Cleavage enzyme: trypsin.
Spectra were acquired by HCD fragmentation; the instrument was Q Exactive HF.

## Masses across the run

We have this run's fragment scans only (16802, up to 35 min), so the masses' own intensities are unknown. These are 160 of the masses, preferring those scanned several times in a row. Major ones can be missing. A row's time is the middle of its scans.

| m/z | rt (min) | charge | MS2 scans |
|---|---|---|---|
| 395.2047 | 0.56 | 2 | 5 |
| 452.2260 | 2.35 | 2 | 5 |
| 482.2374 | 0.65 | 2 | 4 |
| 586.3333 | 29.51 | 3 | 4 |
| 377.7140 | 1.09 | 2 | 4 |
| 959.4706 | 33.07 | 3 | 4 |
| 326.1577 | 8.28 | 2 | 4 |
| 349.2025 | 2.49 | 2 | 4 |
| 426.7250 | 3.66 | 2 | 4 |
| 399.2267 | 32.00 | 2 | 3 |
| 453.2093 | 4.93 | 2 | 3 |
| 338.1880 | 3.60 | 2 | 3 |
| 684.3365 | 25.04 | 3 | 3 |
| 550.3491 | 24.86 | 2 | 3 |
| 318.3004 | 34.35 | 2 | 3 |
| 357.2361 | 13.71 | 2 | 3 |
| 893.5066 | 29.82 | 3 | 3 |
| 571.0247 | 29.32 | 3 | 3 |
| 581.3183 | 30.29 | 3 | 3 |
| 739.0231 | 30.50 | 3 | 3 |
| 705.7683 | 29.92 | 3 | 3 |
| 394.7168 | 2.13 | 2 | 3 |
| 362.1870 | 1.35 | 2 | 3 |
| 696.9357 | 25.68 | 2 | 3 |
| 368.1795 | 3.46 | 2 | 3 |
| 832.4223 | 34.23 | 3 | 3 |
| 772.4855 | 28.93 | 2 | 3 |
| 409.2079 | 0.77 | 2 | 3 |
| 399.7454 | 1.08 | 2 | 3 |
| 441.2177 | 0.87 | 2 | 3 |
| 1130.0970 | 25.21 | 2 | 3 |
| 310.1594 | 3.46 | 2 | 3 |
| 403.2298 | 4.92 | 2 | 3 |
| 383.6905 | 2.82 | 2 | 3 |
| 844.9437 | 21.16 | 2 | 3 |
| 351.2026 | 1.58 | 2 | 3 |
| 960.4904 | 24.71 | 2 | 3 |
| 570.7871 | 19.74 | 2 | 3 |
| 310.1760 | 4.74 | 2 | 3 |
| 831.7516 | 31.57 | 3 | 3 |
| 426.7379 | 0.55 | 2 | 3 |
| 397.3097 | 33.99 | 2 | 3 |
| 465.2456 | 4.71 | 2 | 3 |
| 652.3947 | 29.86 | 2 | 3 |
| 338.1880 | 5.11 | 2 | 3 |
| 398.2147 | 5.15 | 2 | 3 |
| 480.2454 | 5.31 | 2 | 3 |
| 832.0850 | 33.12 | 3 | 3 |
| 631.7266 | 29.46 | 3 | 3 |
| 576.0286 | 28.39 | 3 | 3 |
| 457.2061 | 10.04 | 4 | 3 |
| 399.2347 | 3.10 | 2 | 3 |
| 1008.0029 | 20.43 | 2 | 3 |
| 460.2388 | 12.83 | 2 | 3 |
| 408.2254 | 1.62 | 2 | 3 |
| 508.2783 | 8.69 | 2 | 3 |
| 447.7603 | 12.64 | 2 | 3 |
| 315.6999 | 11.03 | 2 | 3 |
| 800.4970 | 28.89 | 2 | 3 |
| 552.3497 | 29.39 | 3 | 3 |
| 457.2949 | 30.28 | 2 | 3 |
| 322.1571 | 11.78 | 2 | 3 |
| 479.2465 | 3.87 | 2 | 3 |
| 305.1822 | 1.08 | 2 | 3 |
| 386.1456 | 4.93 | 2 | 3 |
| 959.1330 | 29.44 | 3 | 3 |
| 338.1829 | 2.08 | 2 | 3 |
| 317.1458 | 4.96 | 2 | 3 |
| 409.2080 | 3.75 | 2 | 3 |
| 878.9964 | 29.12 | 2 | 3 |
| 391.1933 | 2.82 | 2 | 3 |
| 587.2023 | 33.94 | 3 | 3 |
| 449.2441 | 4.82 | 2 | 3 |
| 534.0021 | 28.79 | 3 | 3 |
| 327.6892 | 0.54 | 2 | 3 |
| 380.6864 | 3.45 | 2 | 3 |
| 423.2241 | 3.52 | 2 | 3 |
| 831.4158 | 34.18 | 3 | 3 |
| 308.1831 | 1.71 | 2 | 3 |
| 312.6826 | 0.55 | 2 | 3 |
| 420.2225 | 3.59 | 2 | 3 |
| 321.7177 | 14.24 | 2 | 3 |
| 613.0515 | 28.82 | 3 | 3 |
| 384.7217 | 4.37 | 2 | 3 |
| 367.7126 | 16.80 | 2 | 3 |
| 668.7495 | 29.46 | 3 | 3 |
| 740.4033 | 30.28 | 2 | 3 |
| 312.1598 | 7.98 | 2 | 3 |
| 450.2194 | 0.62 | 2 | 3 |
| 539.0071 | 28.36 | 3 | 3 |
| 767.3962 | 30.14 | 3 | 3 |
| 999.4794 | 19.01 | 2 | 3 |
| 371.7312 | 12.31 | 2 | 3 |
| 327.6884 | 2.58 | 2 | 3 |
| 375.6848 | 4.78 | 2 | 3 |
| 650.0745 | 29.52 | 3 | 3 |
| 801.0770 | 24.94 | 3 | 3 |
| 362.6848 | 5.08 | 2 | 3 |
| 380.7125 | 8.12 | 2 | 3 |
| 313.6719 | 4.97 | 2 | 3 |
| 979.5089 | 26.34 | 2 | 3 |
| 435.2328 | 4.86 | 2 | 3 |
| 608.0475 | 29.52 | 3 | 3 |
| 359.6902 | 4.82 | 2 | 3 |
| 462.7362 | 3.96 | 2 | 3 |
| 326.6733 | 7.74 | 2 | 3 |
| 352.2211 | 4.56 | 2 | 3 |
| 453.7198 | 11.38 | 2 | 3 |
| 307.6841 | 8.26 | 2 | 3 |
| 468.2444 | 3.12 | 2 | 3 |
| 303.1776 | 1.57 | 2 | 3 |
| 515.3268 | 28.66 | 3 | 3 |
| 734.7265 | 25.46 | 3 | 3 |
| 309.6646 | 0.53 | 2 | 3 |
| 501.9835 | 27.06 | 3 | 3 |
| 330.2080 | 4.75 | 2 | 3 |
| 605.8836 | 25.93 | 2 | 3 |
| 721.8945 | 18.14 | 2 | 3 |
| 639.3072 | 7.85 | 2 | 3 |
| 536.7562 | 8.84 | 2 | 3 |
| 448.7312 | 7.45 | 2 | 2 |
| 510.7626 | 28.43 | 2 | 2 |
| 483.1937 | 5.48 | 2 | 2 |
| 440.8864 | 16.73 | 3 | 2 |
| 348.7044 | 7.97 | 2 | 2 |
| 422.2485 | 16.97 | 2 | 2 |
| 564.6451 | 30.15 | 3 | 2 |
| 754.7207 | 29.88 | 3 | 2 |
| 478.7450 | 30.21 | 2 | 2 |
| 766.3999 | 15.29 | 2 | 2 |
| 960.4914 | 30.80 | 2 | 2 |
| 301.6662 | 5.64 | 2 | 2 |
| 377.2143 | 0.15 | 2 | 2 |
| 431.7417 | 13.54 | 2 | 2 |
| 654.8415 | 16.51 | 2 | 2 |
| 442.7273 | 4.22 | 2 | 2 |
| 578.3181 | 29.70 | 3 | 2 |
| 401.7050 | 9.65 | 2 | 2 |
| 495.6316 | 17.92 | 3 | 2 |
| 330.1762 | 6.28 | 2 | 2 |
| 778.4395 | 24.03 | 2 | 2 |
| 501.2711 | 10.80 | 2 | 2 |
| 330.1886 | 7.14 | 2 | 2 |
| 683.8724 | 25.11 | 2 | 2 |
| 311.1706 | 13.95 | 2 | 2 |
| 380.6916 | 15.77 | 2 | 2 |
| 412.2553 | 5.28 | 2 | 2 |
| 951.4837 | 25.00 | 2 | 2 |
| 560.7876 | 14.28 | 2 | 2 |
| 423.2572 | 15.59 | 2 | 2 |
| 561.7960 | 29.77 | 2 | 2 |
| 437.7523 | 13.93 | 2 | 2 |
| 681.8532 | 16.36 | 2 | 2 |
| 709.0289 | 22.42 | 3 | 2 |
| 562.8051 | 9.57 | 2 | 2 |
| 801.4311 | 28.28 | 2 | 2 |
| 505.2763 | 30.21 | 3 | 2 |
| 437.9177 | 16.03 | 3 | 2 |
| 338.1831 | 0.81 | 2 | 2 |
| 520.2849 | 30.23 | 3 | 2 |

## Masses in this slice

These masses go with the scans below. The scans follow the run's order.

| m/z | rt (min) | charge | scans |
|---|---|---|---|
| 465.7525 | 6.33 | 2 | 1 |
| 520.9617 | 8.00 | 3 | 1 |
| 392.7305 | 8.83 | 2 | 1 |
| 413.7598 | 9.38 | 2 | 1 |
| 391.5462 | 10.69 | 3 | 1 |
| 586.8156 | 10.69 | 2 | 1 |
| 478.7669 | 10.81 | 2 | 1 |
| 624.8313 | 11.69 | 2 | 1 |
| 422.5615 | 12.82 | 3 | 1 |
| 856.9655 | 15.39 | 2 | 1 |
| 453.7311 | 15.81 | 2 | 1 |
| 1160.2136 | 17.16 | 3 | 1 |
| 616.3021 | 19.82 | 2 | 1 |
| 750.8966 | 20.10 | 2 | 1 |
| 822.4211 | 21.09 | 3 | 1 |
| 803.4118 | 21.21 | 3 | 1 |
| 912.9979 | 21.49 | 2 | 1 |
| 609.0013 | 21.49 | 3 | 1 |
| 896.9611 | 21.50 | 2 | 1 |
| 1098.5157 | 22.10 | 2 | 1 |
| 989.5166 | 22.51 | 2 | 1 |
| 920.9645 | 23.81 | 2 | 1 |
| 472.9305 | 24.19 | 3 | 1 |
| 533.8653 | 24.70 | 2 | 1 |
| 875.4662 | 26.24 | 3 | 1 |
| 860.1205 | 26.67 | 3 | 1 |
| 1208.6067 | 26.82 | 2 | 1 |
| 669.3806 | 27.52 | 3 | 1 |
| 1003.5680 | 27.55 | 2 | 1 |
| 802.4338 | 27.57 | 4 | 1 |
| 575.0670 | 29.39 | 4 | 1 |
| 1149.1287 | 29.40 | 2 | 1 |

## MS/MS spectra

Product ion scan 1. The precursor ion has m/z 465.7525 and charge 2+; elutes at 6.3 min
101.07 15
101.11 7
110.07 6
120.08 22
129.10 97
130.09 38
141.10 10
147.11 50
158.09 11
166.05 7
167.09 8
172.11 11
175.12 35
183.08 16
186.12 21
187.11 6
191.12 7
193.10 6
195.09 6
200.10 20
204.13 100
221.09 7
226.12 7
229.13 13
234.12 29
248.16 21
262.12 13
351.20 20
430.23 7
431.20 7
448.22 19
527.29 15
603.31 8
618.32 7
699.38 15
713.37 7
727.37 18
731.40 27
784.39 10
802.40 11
Interpretation: AQLREEGK
ID confidence: 90%
Interpreted peaks: 204.13 (y2) | 129.10 (y1-H2O) | 147.11 (y1) | 130.09 (y1-NH3) | 731.40 (y6) | 186.12 (y2-H2O) | 200.10 (b2) | 727.37 (b6) | 183.08 (b2-NH3) | 527.29 (QLRE internal) | 699.38 (a6) | 101.07 (immonium Q) | 172.11 (a2) | 784.39 (b7) | 101.11 (immonium K) | 430.23 (y7++) | 618.32 (y5) | 187.11 (y2-NH3)

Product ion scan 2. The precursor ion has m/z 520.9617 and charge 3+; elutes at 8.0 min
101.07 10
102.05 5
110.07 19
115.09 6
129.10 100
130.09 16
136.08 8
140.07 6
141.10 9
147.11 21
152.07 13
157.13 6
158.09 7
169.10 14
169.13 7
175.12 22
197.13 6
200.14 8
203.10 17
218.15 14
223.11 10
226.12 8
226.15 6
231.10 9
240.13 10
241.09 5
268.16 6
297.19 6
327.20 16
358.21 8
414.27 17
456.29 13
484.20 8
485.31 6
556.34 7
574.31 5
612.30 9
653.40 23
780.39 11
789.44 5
Interpretation: KPQEEPAKPAAPVAK
ID confidence: 99%
Interpreted peaks: 129.10 (y1-H2O) | 653.40 (y7) | 147.11 (y1) | 414.27 (y4) | 327.20 (y7++) | 130.09 (y1-NH3) | 218.15 (y2) | 169.10 (b3-NH3++) | 780.39 (b7) | 240.13 (PAA internal) | 101.07 (immonium Q) | 612.30 (b5) | 200.14 (y2-H2O) | 484.20 (PQEE internal) | 556.34 (y6) | 485.31 (y5) | 297.19 (PAK internal) | 268.16 (APV internal) | 226.15 (b2) | 102.05 (immonium E)

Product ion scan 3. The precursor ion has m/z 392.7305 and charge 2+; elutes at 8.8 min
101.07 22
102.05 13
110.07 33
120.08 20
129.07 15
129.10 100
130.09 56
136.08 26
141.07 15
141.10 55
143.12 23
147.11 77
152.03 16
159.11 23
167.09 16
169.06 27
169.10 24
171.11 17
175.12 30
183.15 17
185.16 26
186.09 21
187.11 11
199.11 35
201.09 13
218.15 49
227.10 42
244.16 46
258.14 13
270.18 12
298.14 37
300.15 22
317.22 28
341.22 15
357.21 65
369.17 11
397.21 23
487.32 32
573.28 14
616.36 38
Interpretation: APEAVVAK
ID confidence: 99%
Interpreted peaks: 129.10 (y1-H2O) | 147.11 (y1) | 357.21 (y7++) | 130.09 (y1-NH3) | 141.10 (a2) | 218.15 (y2) | 244.16 (y5++) | 227.10 (PE internal) | 616.36 (y6) | 298.14 (b3) | 199.11 (PE-CO internal) | 487.32 (y5) | 317.22 (y3) | 169.10 (b2) | 397.21 (PEAV internal) | 143.12 (AV-CO internal) | 300.15 (EAV internal) | 171.11 (AV internal) | 341.22 (AVVA internal) | 201.09 (EA internal) | 102.05 (immonium E) | 270.18 (AVV internal)

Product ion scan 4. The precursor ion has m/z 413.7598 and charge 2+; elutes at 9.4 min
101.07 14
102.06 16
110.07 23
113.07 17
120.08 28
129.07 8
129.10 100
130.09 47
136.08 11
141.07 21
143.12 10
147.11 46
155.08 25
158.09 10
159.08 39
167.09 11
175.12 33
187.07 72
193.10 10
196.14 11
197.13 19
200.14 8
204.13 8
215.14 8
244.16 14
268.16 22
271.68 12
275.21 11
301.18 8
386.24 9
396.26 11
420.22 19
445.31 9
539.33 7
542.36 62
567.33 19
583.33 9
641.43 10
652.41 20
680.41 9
Interpretation: none found

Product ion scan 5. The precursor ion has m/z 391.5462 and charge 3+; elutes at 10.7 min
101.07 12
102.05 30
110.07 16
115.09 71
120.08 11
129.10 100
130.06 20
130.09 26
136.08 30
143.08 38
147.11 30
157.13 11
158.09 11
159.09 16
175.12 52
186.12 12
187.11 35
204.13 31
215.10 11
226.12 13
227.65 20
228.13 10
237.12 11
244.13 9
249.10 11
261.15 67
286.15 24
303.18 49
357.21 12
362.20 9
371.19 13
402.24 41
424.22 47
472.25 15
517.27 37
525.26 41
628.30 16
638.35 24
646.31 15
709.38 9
Interpretation: LKDVAEDVQR
ID confidence: 98%
Interpreted peaks: 175.12 (y1) | 303.18 (y2) | 402.24 (y3) | 517.27 (y4) | 102.05 (immonium E) | 638.35 (b6-H2O) | 286.15 (y2-NH3) | 628.30 (y5-H2O) | 646.31 (y5) | 101.07 (immonium Q) | 357.21 (b3) | 158.09 (y1-NH3)

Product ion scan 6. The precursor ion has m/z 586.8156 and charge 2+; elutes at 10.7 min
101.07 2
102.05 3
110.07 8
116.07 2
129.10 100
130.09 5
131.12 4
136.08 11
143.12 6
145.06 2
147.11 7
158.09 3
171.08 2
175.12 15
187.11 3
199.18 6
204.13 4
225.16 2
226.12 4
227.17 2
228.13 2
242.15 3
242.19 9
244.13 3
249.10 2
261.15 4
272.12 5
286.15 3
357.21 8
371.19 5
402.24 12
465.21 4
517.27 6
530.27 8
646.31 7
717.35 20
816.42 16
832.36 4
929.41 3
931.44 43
Same neutral mass as scan 5, at another charge and at about the same time. The peaks in common include scan 5's b3, y1, y3, y4 and y5.
Interpretation: LKDVAEDVQR
ID confidence: 99%
Interpreted peaks: 931.44 (y8) | 717.35 (y6) | 816.42 (y7) | 175.12 (y1) | 402.24 (y3) | 242.19 (b2) | 357.21 (b3) | 530.27 (y9++) | 646.31 (y5) | 517.27 (y4) | 286.15 (y2-NH3) | 158.09 (y1-NH3) | 244.13 (KD internal) | 102.05 (immonium E) | 225.16 (b2-NH3) | 101.07 (immonium Q) | 228.13 (VQ internal)

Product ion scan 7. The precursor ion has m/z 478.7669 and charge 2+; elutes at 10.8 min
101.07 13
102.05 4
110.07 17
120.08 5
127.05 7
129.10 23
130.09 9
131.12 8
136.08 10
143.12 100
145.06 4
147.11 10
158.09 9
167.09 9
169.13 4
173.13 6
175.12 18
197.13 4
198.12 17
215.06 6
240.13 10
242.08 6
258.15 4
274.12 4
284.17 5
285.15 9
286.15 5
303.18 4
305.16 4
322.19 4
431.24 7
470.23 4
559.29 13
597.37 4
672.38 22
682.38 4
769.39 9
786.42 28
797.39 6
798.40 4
Interpretation: [+57.0215]-INLQQQR
ID confidence: 85%
Interpreted peaks: 143.12 (a1) | 786.42 (y6) | 672.38 (y5) | 175.12 (y1) | 559.29 (y4) | 101.07 (immonium Q) | 769.39 (y6-NH3) | 158.09 (y1-NH3) | 285.15 (b2) | 431.24 (y3) | 286.15 (y2-NH3) | 303.18 (y2)

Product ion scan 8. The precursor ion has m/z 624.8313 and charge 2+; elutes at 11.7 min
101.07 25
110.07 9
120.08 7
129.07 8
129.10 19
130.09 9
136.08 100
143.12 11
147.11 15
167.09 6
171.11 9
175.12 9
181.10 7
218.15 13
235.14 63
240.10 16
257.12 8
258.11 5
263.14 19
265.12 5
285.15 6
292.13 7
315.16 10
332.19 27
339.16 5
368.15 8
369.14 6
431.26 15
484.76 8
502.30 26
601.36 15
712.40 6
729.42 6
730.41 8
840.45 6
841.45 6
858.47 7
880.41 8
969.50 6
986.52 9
Interpretation: VYQQ[+0.9840]QVAVNAK
ID confidence: 55%
Not ruled out: VYQQQ[+0.9840]VAVNAK [40%]
The doubt is over which residue is modified.
Interpreted peaks under the best match: 136.08 (immonium Y) | 235.14 (a2) | 332.19 (y3) | 502.30 (y5) | 101.07 (immonium Q) | 129.10 (y1-H2O) | 263.14 (b2) | 431.26 (y4) | 601.36 (y6) | 147.11 (y1) | 218.15 (y2) | 143.12 (VA-CO internal) | 315.16 (y3-NH3) | 986.52 (y9) | 171.11 (VA internal) | 130.09 (y1-NH3) | 292.13 (YQ internal) | 858.47 (y8) | 285.15 (AVN internal) | 729.42 (y7) | 712.40 (y7-NH3) | 969.50 (y9-NH3) | 841.45 (y8-NH3) | 258.11 (QQ[+0.9840] internal)

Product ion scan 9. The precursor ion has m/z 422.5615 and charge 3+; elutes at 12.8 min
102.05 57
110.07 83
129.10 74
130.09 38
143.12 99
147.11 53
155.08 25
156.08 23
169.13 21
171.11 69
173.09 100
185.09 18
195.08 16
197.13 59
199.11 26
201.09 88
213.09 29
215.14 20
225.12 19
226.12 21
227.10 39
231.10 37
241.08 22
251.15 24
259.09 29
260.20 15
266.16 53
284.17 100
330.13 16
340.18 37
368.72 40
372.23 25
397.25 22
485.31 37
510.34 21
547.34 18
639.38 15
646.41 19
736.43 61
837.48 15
Interpretation: VAEETPELIHK
ID confidence: 99%
Interpreted peaks: 284.17 (y2) | 143.12 (a2) | 110.07 (immonium H) | 129.10 (y1-H2O) | 171.11 (b2) | 736.43 (y6) | 102.05 (immonium E) | 147.11 (y1) | 266.16 (y2-H2O) | 368.72 (y6++) | 130.09 (y1-NH3) | 340.18 (PEL internal) | 397.25 (y3) | 510.34 (y4) | 330.13 (AEE internal) | 837.48 (y7) | 639.38 (y5)

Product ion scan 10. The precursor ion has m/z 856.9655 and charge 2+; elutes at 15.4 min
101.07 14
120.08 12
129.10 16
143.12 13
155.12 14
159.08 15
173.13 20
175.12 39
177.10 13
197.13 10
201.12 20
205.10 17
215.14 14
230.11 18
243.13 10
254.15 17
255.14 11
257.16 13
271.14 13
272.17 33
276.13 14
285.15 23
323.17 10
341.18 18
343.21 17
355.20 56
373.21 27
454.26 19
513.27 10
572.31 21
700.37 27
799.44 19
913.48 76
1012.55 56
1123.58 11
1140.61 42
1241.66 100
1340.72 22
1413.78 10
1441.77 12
Interpretation: TGITVTQVNVQSAAAPR
ID confidence: 99%
Interpreted peaks: 1241.66 (y12) | 913.48 (y9) | 1012.55 (y10) | 355.20 (b4-H2O) | 1140.61 (y11) | 175.12 (y1) | 700.37 (y7) | 373.21 (b4) | 1340.72 (y13) | 572.31 (y6) | 201.12 (TV internal) | 173.13 (TV-CO internal) | 454.26 (b5-H2O) | 799.44 (y8) | 230.11 (TQ internal) | 254.15 (b3-H2O) | 343.21 (y3) | 159.08 (b2) | 215.14 (IT internal) | 101.07 (immonium Q) | 1441.77 (b15) | 255.14 (y2-NH3) | 1123.58 (y11-NH3) | 197.13 (IT-H2O internal)

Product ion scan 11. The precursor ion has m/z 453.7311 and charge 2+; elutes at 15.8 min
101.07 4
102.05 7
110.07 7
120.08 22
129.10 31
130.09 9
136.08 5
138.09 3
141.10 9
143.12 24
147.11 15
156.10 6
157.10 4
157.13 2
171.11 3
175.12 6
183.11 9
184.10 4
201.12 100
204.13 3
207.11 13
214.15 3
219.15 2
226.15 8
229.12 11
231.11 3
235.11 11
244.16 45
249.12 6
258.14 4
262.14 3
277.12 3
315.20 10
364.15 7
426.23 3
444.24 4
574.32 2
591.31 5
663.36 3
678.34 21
Interpretation: DISFEAPK
ID confidence: 75%
Not ruled out: DLSFEAPK [20%]
These differ only by I and L, which have the same mass.
Interpreted peaks under the best match: 201.12 (a2) | 244.16 (y2) | 129.10 (y1-H2O) | 120.08 (immonium F) | 678.34 (y6) | 147.11 (y1) | 207.11 (SF-CO internal) | 235.11 (SF internal) | 229.12 (b2) | 315.20 (y3) | 130.09 (y1-NH3) | 226.15 (y2-H2O) | 364.15 (SFE internal) | 102.05 (immonium E) | 249.12 (FE-CO internal) | 591.31 (y5) | 444.24 (y4) | 426.23 (y4-H2O) | 277.12 (FE internal)

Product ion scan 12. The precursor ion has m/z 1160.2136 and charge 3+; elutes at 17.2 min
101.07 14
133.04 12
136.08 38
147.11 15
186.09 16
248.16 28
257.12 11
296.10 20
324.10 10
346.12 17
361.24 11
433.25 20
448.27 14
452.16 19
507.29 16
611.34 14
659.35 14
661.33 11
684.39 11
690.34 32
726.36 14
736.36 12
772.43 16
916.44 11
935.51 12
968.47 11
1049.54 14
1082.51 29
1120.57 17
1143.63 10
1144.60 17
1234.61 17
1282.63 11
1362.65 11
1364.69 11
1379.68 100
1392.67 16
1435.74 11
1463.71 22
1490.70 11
Interpretation: IYRPEIYNANSAAGQC[+57.0215]YQPSLNNQDYSLTK
ID confidence: 99%
Interpreted peaks: 1379.68 (y12) | 136.08 (immonium Y) | 690.34 (y12++) | 1082.51 (y9) | 248.16 (y2) | 1463.71 (b13) | 433.25 (b3) | 296.10 (C[+57.0215]Y-CO internal) | 452.16 (QC[+57.0215]Y internal) | 1234.61 (b10) | 1120.57 (b9) | 346.12 (GQC[+57.0215] internal) | 186.09 (NA internal) | 772.43 (b6) | 1392.67 (b12) | 147.11 (y1) | 611.34 (y5) | 101.07 (immonium Q) | 726.36 (y6) | 659.35 (b5) | 1049.54 (b8) | 448.27 (y4) | 133.04 (immonium C(cam)) | 935.51 (b7) | 661.33 (b11++) | 361.24 (y3) | 968.47 (y8) | 1435.74 (a13) | 1362.65 (y12-NH3) | 1282.63 (y11) | 1490.70 (y13-NH3) | 1364.69 (a12) | 257.12 (AGQ internal) | 324.10 (C[+57.0215]Y internal)

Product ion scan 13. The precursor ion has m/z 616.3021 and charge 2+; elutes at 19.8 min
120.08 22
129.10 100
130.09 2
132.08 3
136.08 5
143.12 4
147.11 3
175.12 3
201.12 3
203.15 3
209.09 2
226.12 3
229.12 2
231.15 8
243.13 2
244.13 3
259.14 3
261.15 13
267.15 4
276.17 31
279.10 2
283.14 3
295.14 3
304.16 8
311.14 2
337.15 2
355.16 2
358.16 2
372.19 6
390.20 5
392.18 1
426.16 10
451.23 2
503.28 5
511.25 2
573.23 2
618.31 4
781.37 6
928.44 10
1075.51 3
Interpretation: [+57.0215]-VFFYDIENK
ID confidence: 90%
Interpreted peaks: 129.10 (a1) | 276.17 (a2) | 120.08 (immonium F) | 261.15 (y2) | 426.16 (FYD internal) | 928.44 (y7) | 304.16 (b2) | 781.37 (y6) | 372.19 (y3-H2O) | 503.28 (y4) | 390.20 (y3) | 136.08 (immonium Y) | 618.31 (y5) | 267.15 (FF-CO internal) | 147.11 (y1) | 201.12 (DI-CO internal) | 1075.51 (y8) | 283.14 (FY-CO internal) | 244.13 (y2-NH3) | 295.14 (FF internal) | 229.12 (DI internal) | 573.23 (FFYD internal) | 279.10 (YD internal) | 311.14 (FY internal) | 130.09 (y1-NH3) | 358.16 (DIE internal) | 451.23 (b3) | 243.13 (IE internal) | 392.18 (YDI internal)

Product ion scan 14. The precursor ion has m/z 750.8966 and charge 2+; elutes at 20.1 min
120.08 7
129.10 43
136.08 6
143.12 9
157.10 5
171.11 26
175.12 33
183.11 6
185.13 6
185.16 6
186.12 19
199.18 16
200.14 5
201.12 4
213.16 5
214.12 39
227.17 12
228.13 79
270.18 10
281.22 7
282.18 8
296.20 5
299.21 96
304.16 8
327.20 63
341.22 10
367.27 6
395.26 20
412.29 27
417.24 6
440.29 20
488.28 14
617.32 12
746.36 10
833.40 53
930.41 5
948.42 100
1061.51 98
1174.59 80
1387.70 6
Interpretation: LGGVLLDSEEALER
ID confidence: 99%
Interpreted peaks: 948.42 (y8) | 1061.51 (y9) | 299.21 (a4) | 1174.59 (y10) | 228.13 (b3) | 327.20 (b4) | 833.40 (y7) | 129.10 (GV-CO internal) | 214.12 (GGV internal) | 175.12 (y1) | 412.29 (a5) | 171.11 (b2) | 440.29 (b5) | 199.18 (LL-CO internal) | 488.28 (y4) | 617.32 (y5) | 227.17 (LL internal) | 746.36 (y6) | 270.18 (GVL internal) | 143.12 (a2) | 304.16 (y2) | 1387.70 (y13) | 417.24 (y3) | 185.16 (VL-CO internal) | 185.13 (AL internal) | 200.14 (a3) | 930.41 (y8-H2O) | 213.16 (VL internal) | 157.10 (GV internal)

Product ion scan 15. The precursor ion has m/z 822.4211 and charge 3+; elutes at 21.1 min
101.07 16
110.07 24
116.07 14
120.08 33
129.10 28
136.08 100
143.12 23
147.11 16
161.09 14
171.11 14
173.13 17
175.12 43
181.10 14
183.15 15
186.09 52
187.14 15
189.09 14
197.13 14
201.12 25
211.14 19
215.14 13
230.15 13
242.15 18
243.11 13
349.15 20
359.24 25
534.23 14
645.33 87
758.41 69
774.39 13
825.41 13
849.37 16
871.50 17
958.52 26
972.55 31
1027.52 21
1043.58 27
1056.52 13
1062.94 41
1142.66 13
Interpretation: ANYSNPPSH[+57.0215]GAAVVATILGNDALR
ID confidence: 35%
Interpreted peaks: 136.08 (immonium Y) | 645.33 (y6) | 758.41 (y7) | 186.09 (b2) | 175.12 (y1) | 972.55 (y9) | 1043.58 (y10) | 958.52 (y19++) | 359.24 (y3) | 110.07 (immonium H) | 143.12 (AV-CO internal) | 349.15 (b3) | 242.15 (AAV internal) | 871.50 (y8) | 187.14 (TI-CO internal) | 171.11 (AV internal) | 197.13 (TI-H2O internal) | 215.14 (TI internal) | 1142.66 (y11)

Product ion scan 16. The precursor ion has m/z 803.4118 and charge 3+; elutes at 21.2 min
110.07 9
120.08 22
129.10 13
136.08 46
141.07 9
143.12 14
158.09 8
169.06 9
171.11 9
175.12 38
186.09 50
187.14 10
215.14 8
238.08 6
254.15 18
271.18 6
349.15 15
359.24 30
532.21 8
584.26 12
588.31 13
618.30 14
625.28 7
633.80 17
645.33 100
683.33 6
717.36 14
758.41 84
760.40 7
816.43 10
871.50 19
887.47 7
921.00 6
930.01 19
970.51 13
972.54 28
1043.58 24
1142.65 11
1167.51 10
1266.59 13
Interpretation: ANYSNPPSHGAAVVATILGNDALR
ID confidence: 99%
Interpreted peaks: 645.33 (y6) | 758.41 (y7) | 186.09 (b2) | 136.08 (immonium Y) | 175.12 (y1) | 359.24 (y3) | 972.54 (y9) | 1043.58 (y10) | 871.50 (y8) | 930.01 (y19++) | 633.80 (b13++) | 349.15 (b3) | 143.12 (AV-CO internal) | 588.31 (y5) | 1266.59 (b13) | 584.26 (b12++) | 1142.65 (y11) | 187.14 (TI-CO internal) | 1167.51 (b12) | 169.06 (b2-NH3) | 110.07 (immonium H) | 171.11 (AV internal) | 215.14 (TI internal) | 532.21 (b5-H2O) | 158.09 (a2) | 625.28 (b13-NH3++) | 271.18 (y2-NH3) | 683.33 (b14++) | 921.00 (y19-H2O++)

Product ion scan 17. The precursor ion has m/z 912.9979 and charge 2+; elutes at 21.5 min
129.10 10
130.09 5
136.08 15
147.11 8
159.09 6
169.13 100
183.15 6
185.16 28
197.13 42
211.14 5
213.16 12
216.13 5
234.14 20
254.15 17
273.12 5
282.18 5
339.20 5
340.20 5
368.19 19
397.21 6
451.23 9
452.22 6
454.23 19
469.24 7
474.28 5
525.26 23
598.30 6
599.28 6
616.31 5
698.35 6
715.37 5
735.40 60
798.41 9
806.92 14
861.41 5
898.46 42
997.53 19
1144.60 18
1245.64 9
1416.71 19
Interpretation: LVPVGNTFVYPIAGYSK
ID confidence: 99%
Interpreted peaks: 169.13 (VP-CO internal) | 735.40 (y7) | 197.13 (VP internal) | 898.46 (y8) | 185.16 (a2) | 525.26 (y5) | 234.14 (y2) | 454.23 (y4) | 1416.71 (y13) | 997.53 (y9) | 368.19 (PVGN internal) | 1144.60 (y10) | 254.15 (PVG internal) | 136.08 (immonium Y) | 806.92 (y15++) | 213.16 (b2) | 129.10 (y1-H2O) | 798.41 (y15-NH3++) | 1245.64 (y11) | 147.11 (y1) | 469.24 (PVGNT internal) | 397.21 (y3) | 183.15 (PI-CO internal) | 616.31 (PVGNTF internal) | 282.18 (PIA internal) | 130.09 (y1-NH3) | 211.14 (PI internal) | 273.12 (GNT internal) | 216.13 (y2-H2O) | 339.20 (PIAG internal)

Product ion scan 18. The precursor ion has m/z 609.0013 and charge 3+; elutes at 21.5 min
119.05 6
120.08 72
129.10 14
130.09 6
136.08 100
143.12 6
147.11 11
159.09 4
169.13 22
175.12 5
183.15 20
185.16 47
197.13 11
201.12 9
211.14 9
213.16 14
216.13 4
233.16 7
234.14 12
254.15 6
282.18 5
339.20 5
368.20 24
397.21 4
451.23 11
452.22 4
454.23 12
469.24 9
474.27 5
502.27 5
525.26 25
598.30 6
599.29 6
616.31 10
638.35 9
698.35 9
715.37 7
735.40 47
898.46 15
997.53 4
Same neutral mass as scan 17, in a different charge state and at about the same time. Recurring here: that scan's y1, y2, y3, y4, y5, y7, y8 and y9.
Interpretation: LVPVGNTFVYPIAGYSK
ID confidence: 99%
Interpreted peaks: 136.08 (immonium Y) | 120.08 (immonium F) | 185.16 (a2) | 735.40 (y7) | 525.26 (y5) | 368.20 (y7++) | 169.13 (VP-CO internal) | 183.15 (PI-CO internal) | 898.46 (y8) | 129.10 (y1-H2O) | 213.16 (b2) | 454.23 (y4) | 234.14 (y2) | 197.13 (VP internal) | 147.11 (y1) | 616.31 (PVGNTF internal) | 211.14 (PI internal) | 638.35 (y6) | 469.24 (PVGNT internal) | 130.09 (y1-NH3) | 254.15 (PVG internal) | 282.18 (PIA internal) | 339.20 (PIAG internal) | 997.53 (y9) | 397.21 (y3) | 216.13 (y2-H2O)

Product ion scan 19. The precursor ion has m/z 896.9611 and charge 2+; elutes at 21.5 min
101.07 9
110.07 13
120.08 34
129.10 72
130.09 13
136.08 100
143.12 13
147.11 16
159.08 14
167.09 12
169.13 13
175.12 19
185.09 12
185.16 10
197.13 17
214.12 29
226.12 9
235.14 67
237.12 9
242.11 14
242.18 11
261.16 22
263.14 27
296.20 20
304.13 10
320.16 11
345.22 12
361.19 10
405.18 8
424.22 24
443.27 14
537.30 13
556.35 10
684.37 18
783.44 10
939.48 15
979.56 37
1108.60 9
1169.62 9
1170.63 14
Interpretation: VYGTTYEPVVFIYNK
ID confidence: 99%
Interpreted peaks: 136.08 (immonium Y) | 129.10 (y1-H2O) | 235.14 (a2) | 979.56 (y8) | 120.08 (immonium F) | 263.14 (b2) | 424.22 (y3) | 261.16 (y2) | 296.20 (PVV internal) | 684.37 (y5) | 197.13 (PV internal) | 147.11 (y1) | 443.27 (PVVF internal) | 159.08 (GT internal) | 537.30 (y4) | 130.09 (y1-NH3) | 169.13 (PV-CO internal) | 320.16 (b3) | 556.35 (PVVFI internal) | 783.44 (y6) | 1108.60 (y9)

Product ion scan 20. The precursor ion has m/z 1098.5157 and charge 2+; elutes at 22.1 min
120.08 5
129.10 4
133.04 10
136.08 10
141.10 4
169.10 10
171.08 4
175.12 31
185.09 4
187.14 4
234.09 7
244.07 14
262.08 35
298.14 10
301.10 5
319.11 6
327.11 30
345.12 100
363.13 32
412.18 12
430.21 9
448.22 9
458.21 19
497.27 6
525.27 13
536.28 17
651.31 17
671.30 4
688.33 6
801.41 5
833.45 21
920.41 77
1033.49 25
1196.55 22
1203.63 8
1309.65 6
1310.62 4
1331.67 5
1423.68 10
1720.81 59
Interpretation: C[+57.0215]TTIPAENLYLPGDDFVDR
ID confidence: 99%
Interpreted peaks: 345.12 (b3-H2O) | 920.41 (y8) | 1720.81 (y15) | 262.08 (b2) | 363.13 (b3) | 175.12 (y1) | 1033.49 (y9) | 1196.55 (y10) | 458.21 (b4-H2O) | 536.28 (y4) | 651.31 (y5) | 244.07 (b2-H2O) | 525.27 (PAENL internal) | 412.18 (PAEN internal) | 169.10 (PA internal) | 1423.68 (y12) | 133.04 (a1) | 136.08 (immonium Y) | 298.14 (PAE internal) | 234.09 (a2) | 688.33 (PAENLY internal) | 1309.65 (y11) | 120.08 (immonium F) | 141.10 (PA-CO internal)

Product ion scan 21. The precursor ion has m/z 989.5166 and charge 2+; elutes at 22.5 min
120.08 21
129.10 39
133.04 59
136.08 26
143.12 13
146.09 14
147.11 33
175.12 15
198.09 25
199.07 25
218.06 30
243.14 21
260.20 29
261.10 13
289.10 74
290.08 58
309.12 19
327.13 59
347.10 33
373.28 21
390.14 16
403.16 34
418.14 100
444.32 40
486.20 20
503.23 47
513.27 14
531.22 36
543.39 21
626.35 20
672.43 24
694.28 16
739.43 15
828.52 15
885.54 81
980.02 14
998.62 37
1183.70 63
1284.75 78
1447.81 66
Interpretation: AGC[+57.0215]EIYTGQIGGVEVALLK
ID confidence: 99%
Interpreted peaks: 418.14 (b4) | 885.54 (y9) | 1284.75 (y13) | 289.10 (b3) | 1447.81 (y14) | 1183.70 (y12) | 133.04 (immonium C(cam)) | 290.08 (C[+57.0215]E internal) | 503.23 (a5) | 444.32 (y4) | 129.10 (y1-H2O) | 998.62 (y10) | 531.22 (b5) | 403.16 (C[+57.0215]EI internal) | 347.10 (GC[+57.0215]E internal) | 147.11 (y1) | 218.06 (GC[+57.0215] internal) | 260.20 (y2) | 136.08 (immonium Y) | 672.43 (y6) | 373.28 (y3) | 543.39 (y5) | 694.28 (b6) | 390.14 (a4) | 828.52 (y8) | 261.10 (a3)

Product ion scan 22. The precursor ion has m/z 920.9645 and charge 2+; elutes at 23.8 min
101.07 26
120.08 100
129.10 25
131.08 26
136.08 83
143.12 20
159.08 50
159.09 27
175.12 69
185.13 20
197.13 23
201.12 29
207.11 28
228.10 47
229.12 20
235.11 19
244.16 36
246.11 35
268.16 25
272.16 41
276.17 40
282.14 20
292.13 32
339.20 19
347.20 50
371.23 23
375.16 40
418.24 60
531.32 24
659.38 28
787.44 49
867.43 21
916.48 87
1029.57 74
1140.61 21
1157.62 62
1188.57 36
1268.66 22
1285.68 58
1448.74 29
Interpretation: SASFYQQLEQQLAATR
ID confidence: 99%
Interpreted peaks: 120.08 (immonium F) | 916.48 (y8) | 136.08 (immonium Y) | 1029.57 (y9) | 175.12 (y1) | 1157.62 (y10) | 418.24 (y4) | 1285.68 (y11) | 347.20 (y3) | 159.08 (b2) | 787.44 (y7) | 228.10 (b3-H2O) | 375.16 (b4-H2O) | 276.17 (y2) | 246.11 (b3) | 292.13 (YQ internal) | 1448.74 (y12) | 659.38 (y6) | 207.11 (SF-CO internal) | 131.08 (a2) | 101.07 (immonium Q) | 531.32 (y5) | 1268.66 (y11-NH3) | 185.13 (LA internal) | 235.11 (SF internal)

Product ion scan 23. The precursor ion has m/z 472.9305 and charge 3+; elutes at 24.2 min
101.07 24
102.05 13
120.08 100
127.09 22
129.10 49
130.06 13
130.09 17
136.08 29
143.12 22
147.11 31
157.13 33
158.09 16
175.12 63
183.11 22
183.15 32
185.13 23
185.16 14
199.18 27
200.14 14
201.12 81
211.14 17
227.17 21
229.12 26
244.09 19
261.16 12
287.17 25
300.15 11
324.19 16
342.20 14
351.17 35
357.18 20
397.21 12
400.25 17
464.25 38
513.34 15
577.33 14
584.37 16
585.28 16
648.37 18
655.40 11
Interpretation: no reliable match

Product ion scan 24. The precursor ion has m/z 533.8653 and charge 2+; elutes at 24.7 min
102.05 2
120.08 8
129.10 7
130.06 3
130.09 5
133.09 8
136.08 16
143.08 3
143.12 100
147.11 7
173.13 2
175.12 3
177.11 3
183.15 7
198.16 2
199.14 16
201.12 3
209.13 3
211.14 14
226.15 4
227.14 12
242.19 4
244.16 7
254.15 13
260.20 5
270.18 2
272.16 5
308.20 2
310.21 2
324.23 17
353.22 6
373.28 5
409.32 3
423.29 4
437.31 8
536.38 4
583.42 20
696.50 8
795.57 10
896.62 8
Interpretation: [+57.0215]-LTVLPLLLK
ID confidence: 90%
Interpreted peaks: 143.12 (a1) | 583.42 (y5) | 324.23 (LPL internal) | 211.14 (LP internal) | 254.15 (b2-H2O) | 795.57 (y7) | 896.62 (y8) | 696.50 (y6) | 437.31 (LPLL internal) | 183.15 (LP-CO internal) | 147.11 (y1) | 244.16 (a2) | 129.10 (y1-H2O) | 353.22 (b3-H2O) | 373.28 (y3) | 130.09 (y1-NH3) | 260.20 (y2) | 272.16 (b2) | 242.19 (y2-H2O) | 423.29 (VLPL internal) | 201.12 (TV internal) | 173.13 (TV-CO internal) | 310.21 (VLP internal)

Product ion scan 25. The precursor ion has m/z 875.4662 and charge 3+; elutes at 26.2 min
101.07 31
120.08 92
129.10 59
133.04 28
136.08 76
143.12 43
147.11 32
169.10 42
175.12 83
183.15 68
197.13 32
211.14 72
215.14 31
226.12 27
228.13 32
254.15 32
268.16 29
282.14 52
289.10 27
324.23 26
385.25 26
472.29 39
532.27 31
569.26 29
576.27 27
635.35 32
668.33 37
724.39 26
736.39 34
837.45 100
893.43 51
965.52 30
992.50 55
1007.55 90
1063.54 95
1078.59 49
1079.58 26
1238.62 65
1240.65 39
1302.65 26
Interpretation: VPENLDPAGVAPLLC[+57.0215]AGITTYSPLR
ID confidence: 90%
Interpreted peaks: 837.45 (y7) | 1063.54 (b11) | 1007.55 (y9) | 175.12 (y1) | 136.08 (immonium Y) | 211.14 (PL internal) | 183.15 (PL-CO internal) | 1238.62 (y11) | 992.50 (b10) | 893.43 (b9) | 1078.59 (y10) | 169.10 (PA internal) | 472.29 (y4) | 668.33 (b6) | 736.39 (y6) | 197.13 (b2) | 228.13 (y4-NH3++) | 635.35 (y5) | 215.14 (IT internal) | 569.26 (PENLD internal) | 268.16 (VAP internal) | 133.04 (immonium C(cam)) | 289.10 (C[+57.0215]AG internal) | 226.12 (PAG internal) | 385.25 (y3) | 724.39 (y13-NH3++) | 324.23 (PLL internal)

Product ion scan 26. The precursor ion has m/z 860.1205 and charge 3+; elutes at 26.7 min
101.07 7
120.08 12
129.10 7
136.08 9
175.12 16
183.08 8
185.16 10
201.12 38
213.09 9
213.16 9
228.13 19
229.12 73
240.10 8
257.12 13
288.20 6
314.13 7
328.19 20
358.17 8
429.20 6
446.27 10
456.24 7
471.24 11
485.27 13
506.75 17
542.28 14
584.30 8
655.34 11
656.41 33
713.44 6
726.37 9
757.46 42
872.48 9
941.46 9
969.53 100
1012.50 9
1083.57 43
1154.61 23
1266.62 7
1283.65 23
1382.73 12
Interpretation: DLVQQAASGAAALVEANPDTPLGTLR
ID confidence: 99%
Interpreted peaks: 969.53 (y9) | 229.12 (b2) | 1083.57 (y10) | 757.46 (y7) | 201.12 (a2) | 656.41 (y6) | 1283.65 (y12) | 1154.61 (y11) | 328.19 (b3) | 228.13 (VQ internal) | 175.12 (y1) | 257.12 (QQ internal) | 485.27 (y9++) | 1382.73 (y13) | 655.34 (b6) | 446.27 (y4) | 185.16 (LV-CO internal) | 1012.50 (b11) | 872.48 (y8) | 941.46 (b10) | 726.37 (b7) | 213.09 (PD internal) | 213.16 (LV internal) | 358.17 (QAAS internal) | 584.30 (b5) | 101.07 (immonium Q) | 456.24 (b4) | 314.13 (PDT internal) | 1266.62 (y12-NH3) | 288.20 (y2)

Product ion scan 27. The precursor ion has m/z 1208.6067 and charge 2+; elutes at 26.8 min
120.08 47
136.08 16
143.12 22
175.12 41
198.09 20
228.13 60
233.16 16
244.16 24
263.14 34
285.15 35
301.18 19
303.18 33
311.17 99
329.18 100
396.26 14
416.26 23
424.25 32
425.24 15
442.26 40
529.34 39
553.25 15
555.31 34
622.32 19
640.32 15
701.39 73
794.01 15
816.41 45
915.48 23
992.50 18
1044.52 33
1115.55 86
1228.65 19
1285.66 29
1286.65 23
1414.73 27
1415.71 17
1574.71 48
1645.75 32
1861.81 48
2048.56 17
Interpretation: LNTIISEAC[+57.0215]EGLAEVDGDLIQR
ID confidence: 99%
Interpreted peaks: 329.18 (b3) | 311.17 (b3-H2O) | 1115.55 (y10) | 701.39 (y6) | 228.13 (b2) | 1574.71 (y14) | 1861.81 (y17) | 816.41 (y7) | 175.12 (y1) | 442.26 (b4) | 529.34 (y4) | 303.18 (y2) | 1044.52 (y9) | 424.25 (b4-H2O) | 1645.75 (y15) | 1285.66 (y12) | 1414.73 (y13) | 416.26 (y3) | 915.48 (y8) | 1228.65 (y11) | 301.18 (a3) | 425.24 (b4-NH3)

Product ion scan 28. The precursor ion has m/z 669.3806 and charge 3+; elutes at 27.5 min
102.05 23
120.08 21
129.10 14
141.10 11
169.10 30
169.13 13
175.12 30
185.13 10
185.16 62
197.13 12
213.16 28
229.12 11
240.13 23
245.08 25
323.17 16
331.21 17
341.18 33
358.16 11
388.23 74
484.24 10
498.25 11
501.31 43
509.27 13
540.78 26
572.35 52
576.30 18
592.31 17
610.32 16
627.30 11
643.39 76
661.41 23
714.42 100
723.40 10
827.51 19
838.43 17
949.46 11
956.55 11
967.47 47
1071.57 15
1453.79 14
Interpretation: IVPAATPATLDEIAAALGGVR
ID confidence: 99%
Interpreted peaks: 714.42 (y8) | 643.39 (y7) | 388.23 (y4) | 185.16 (a2) | 572.35 (y6) | 501.31 (y5) | 341.18 (PAAT internal) | 169.10 (PA internal) | 175.12 (y1) | 213.16 (b2) | 245.08 (DE internal) | 102.05 (immonium E) | 240.13 (PAA internal) | 827.51 (y9) | 331.21 (y3) | 1071.57 (y11) | 1453.79 (y15) | 169.13 (VP-CO internal) | 509.27 (PAATPA internal) | 197.13 (VP internal) | 229.12 (LD internal) | 498.25 (PATLD internal) | 141.10 (PA-CO internal) | 358.16 (LDE internal) | 956.55 (y10) | 627.30 (PATLDE internal) | 185.13 (IA internal)

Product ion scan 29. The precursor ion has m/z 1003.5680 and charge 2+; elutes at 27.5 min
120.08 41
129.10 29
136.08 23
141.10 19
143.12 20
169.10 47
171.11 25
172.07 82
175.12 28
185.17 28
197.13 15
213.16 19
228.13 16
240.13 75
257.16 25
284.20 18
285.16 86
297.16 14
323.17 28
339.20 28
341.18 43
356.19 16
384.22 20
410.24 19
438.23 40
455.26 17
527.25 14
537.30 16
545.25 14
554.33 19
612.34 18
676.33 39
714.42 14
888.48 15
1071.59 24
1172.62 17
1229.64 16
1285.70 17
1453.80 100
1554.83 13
Same neutral mass as scan 28, in a different charge state and at about the same time. Recurring here: that scan's b2, y1, y8, y11 and y15.
Interpretation: IVPAATPATLDEIAAALGGVR
ID confidence: 90%
Interpreted peaks: 1453.80 (y15) | 240.13 (PAA internal) | 341.18 (PAAT internal) | 438.23 (PAATP internal) | 185.17 (a2) | 175.12 (y1) | 339.20 (VPAA internal) | 257.16 (y2-NH3) | 1071.59 (y11) | 213.16 (b2) | 1285.70 (y13) | 228.13 (LGG internal) | 888.48 (y19-H2O++) | 714.42 (y8) | 1554.83 (y16)
Likely co-fragmented peptide: GNLVAVISDGTAILGLGDLGPLASKPVM[+15.9949]EGK (3+), giving 172.07 (b2) | 285.16 (b3) | 384.22 (b4) | 455.26 (b5) | 554.33 (b6) | 676.33 (y6)

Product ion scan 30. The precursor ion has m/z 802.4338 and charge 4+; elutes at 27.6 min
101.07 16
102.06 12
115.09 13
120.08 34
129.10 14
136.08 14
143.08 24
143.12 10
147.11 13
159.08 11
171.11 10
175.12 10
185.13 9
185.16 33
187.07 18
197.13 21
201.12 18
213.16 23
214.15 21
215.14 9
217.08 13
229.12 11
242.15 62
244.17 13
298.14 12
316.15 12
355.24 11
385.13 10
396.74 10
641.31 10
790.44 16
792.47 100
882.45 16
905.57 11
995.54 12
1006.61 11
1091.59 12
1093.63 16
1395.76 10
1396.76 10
Interpretation: AAVLSEVETLIGEDTVLASNTSTIPINHLAK
ID confidence: 90%
Interpreted peaks: 792.47 (y7) | 242.15 (b3) | 185.16 (VL-CO internal) | 143.08 (b2) | 213.16 (VL internal) | 214.15 (a3) | 197.13 (TL-H2O internal) | 187.07 (GE internal) | 201.12 (y2-NH3) | 790.44 (y15++) | 1093.63 (y10) | 882.45 (b9-H2O) | 129.10 (y1-H2O) | 147.11 (y1) | 115.09 (a2) | 217.08 (SE internal) | 995.54 (b10-H2O) | 102.06 (immonium E) | 316.15 (SEV internal) | 298.14 (SEV-H2O internal) | 905.57 (y8) | 159.08 (AS internal) | 1006.61 (y9) | 229.12 (EV internal) | 355.24 (b4) | 1396.76 (y13 isotope) | 1395.76 (y13) | 171.11 (AV internal) | 396.74 (y7++) | 143.12 (AV-CO internal) | 185.13 (LA internal) | 215.14 (TL internal)

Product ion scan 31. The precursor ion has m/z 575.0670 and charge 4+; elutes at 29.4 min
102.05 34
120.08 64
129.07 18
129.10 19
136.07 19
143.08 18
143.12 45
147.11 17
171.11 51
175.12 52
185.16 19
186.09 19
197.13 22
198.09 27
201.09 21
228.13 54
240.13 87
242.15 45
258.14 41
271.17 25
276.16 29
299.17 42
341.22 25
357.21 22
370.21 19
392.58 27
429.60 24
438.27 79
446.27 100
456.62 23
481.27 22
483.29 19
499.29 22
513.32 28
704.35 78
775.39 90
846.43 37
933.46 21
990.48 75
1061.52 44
Interpretation: GSIVAAVIGAVAGGLAGSAAEEGLTR
ID confidence: 90%
Interpreted peaks: 446.27 (y4) | 775.39 (y7) | 240.13 (b3-H2O) | 704.35 (y6) | 990.48 (y10) | 228.13 (GAV internal) | 175.12 (y1) | 171.11 (VA internal) | 242.15 (VAA internal) | 143.12 (VA-CO internal) | 1061.52 (y11) | 299.17 (GAVA internal) | 258.14 (b3) | 846.43 (y8) | 102.05 (immonium E) | 276.16 (y2) | 341.22 (VAAV internal) | 357.21 (b4) | 481.27 (b6-H2O) | 499.29 (b6) | 201.09 (AE internal) | 933.46 (y9) | 186.09 (AGG internal) | 129.07 (GA internal) | 143.08 (AA internal)

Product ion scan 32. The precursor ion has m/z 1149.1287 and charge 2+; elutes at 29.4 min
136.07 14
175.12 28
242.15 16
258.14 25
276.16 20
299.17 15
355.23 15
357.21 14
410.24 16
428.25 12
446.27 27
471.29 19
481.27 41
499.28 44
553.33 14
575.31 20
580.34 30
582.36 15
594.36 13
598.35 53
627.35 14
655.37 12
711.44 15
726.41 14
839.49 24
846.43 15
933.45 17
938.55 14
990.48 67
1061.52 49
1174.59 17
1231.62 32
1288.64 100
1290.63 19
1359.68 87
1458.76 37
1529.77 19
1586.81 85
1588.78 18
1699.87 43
Same neutral mass as scan 31, at another charge and at about the same time. Shared peaks include scan 31's b6, y1, y2, y4, y8, y9, y10 and y11.
Interpretation: GSIVAAVIGAVAGGLAGSAAEEGLTR
ID confidence: 99%
Interpreted peaks: 1288.64 (y14) | 1359.68 (y15) | 1586.81 (y18) | 990.48 (y10) | 598.35 (b7) | 1061.52 (y11) | 499.28 (b6) | 1699.87 (y19) | 481.27 (b6-H2O) | 1458.76 (y16) | 1231.62 (y13) | 580.34 (b7-H2O) | 175.12 (y1) | 446.27 (y4) | 258.14 (b3) | 839.49 (b10) | 276.16 (y2) | 575.31 (y5) | 471.29 (a6) | 1529.77 (y17) | 1174.59 (y12) | 933.45 (y9) | 410.24 (b5-H2O) | 242.15 (VAA internal) | 355.23 (IVAA internal) | 846.43 (y8) | 299.17 (GAVA internal) | 711.44 (b8) | 357.21 (b4) | 938.55 (b11) | 428.25 (b5)

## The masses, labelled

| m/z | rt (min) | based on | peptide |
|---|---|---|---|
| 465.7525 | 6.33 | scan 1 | AQLREEGK |
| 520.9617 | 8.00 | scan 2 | KPQEEPAKPAAPVAK |
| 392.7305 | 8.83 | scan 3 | APEAVVAK |
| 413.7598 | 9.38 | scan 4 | unlabelled |
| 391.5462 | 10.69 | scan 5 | LKDVAEDVQR |
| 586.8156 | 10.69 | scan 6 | LKDVAEDVQR |
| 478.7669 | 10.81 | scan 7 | [+57.0215]-INLQQQR |
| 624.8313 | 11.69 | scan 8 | VYQQ[+0.9840]QVAVNAK (site uncertain) |
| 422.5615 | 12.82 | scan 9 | VAEETPELIHK |
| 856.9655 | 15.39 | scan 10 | TGITVTQVNVQSAAAPR |
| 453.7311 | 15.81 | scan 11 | DISFEAPK (I or L uncertain) |
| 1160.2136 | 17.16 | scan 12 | IYRPEIYNANSAAGQC[+57.0215]YQPSLNNQDYSLTK |
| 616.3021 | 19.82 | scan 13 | [+57.0215]-VFFYDIENK |
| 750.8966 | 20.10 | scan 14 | LGGVLLDSEEALER |
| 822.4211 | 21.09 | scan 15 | ANYSNPPSH[+57.0215]GAAVVATILGNDALR (only a guess) |
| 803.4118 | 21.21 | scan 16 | ANYSNPPSHGAAVVATILGNDALR |
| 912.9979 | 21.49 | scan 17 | LVPVGNTFVYPIAGYSK |
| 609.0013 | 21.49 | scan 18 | LVPVGNTFVYPIAGYSK |
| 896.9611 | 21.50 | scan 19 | VYGTTYEPVVFIYNK |
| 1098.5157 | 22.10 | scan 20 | C[+57.0215]TTIPAENLYLPGDDFVDR |
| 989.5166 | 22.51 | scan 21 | AGC[+57.0215]EIYTGQIGGVEVALLK |
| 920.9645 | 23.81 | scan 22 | SASFYQQLEQQLAATR |
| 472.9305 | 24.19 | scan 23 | unlabelled |
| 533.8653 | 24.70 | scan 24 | [+57.0215]-LTVLPLLLK |
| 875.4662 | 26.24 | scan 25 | VPENLDPAGVAPLLC[+57.0215]AGITTYSPLR |
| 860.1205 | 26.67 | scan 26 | DLVQQAASGAAALVEANPDTPLGTLR |
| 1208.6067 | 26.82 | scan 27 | LNTIISEAC[+57.0215]EGLAEVDGDLIQR |
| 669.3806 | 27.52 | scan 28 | IVPAATPATLDEIAAALGGVR |
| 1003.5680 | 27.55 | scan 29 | IVPAATPATLDEIAAALGGVR |
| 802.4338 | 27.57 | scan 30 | AAVLSEVETLIGEDTVLASNTSTIPINHLAK |
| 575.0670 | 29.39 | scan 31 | GSIVAAVIGAVAGGLAGSAAEEGLTR |
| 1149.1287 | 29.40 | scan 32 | GSIVAAVIGAVAGGLAGSAAEEGLTR |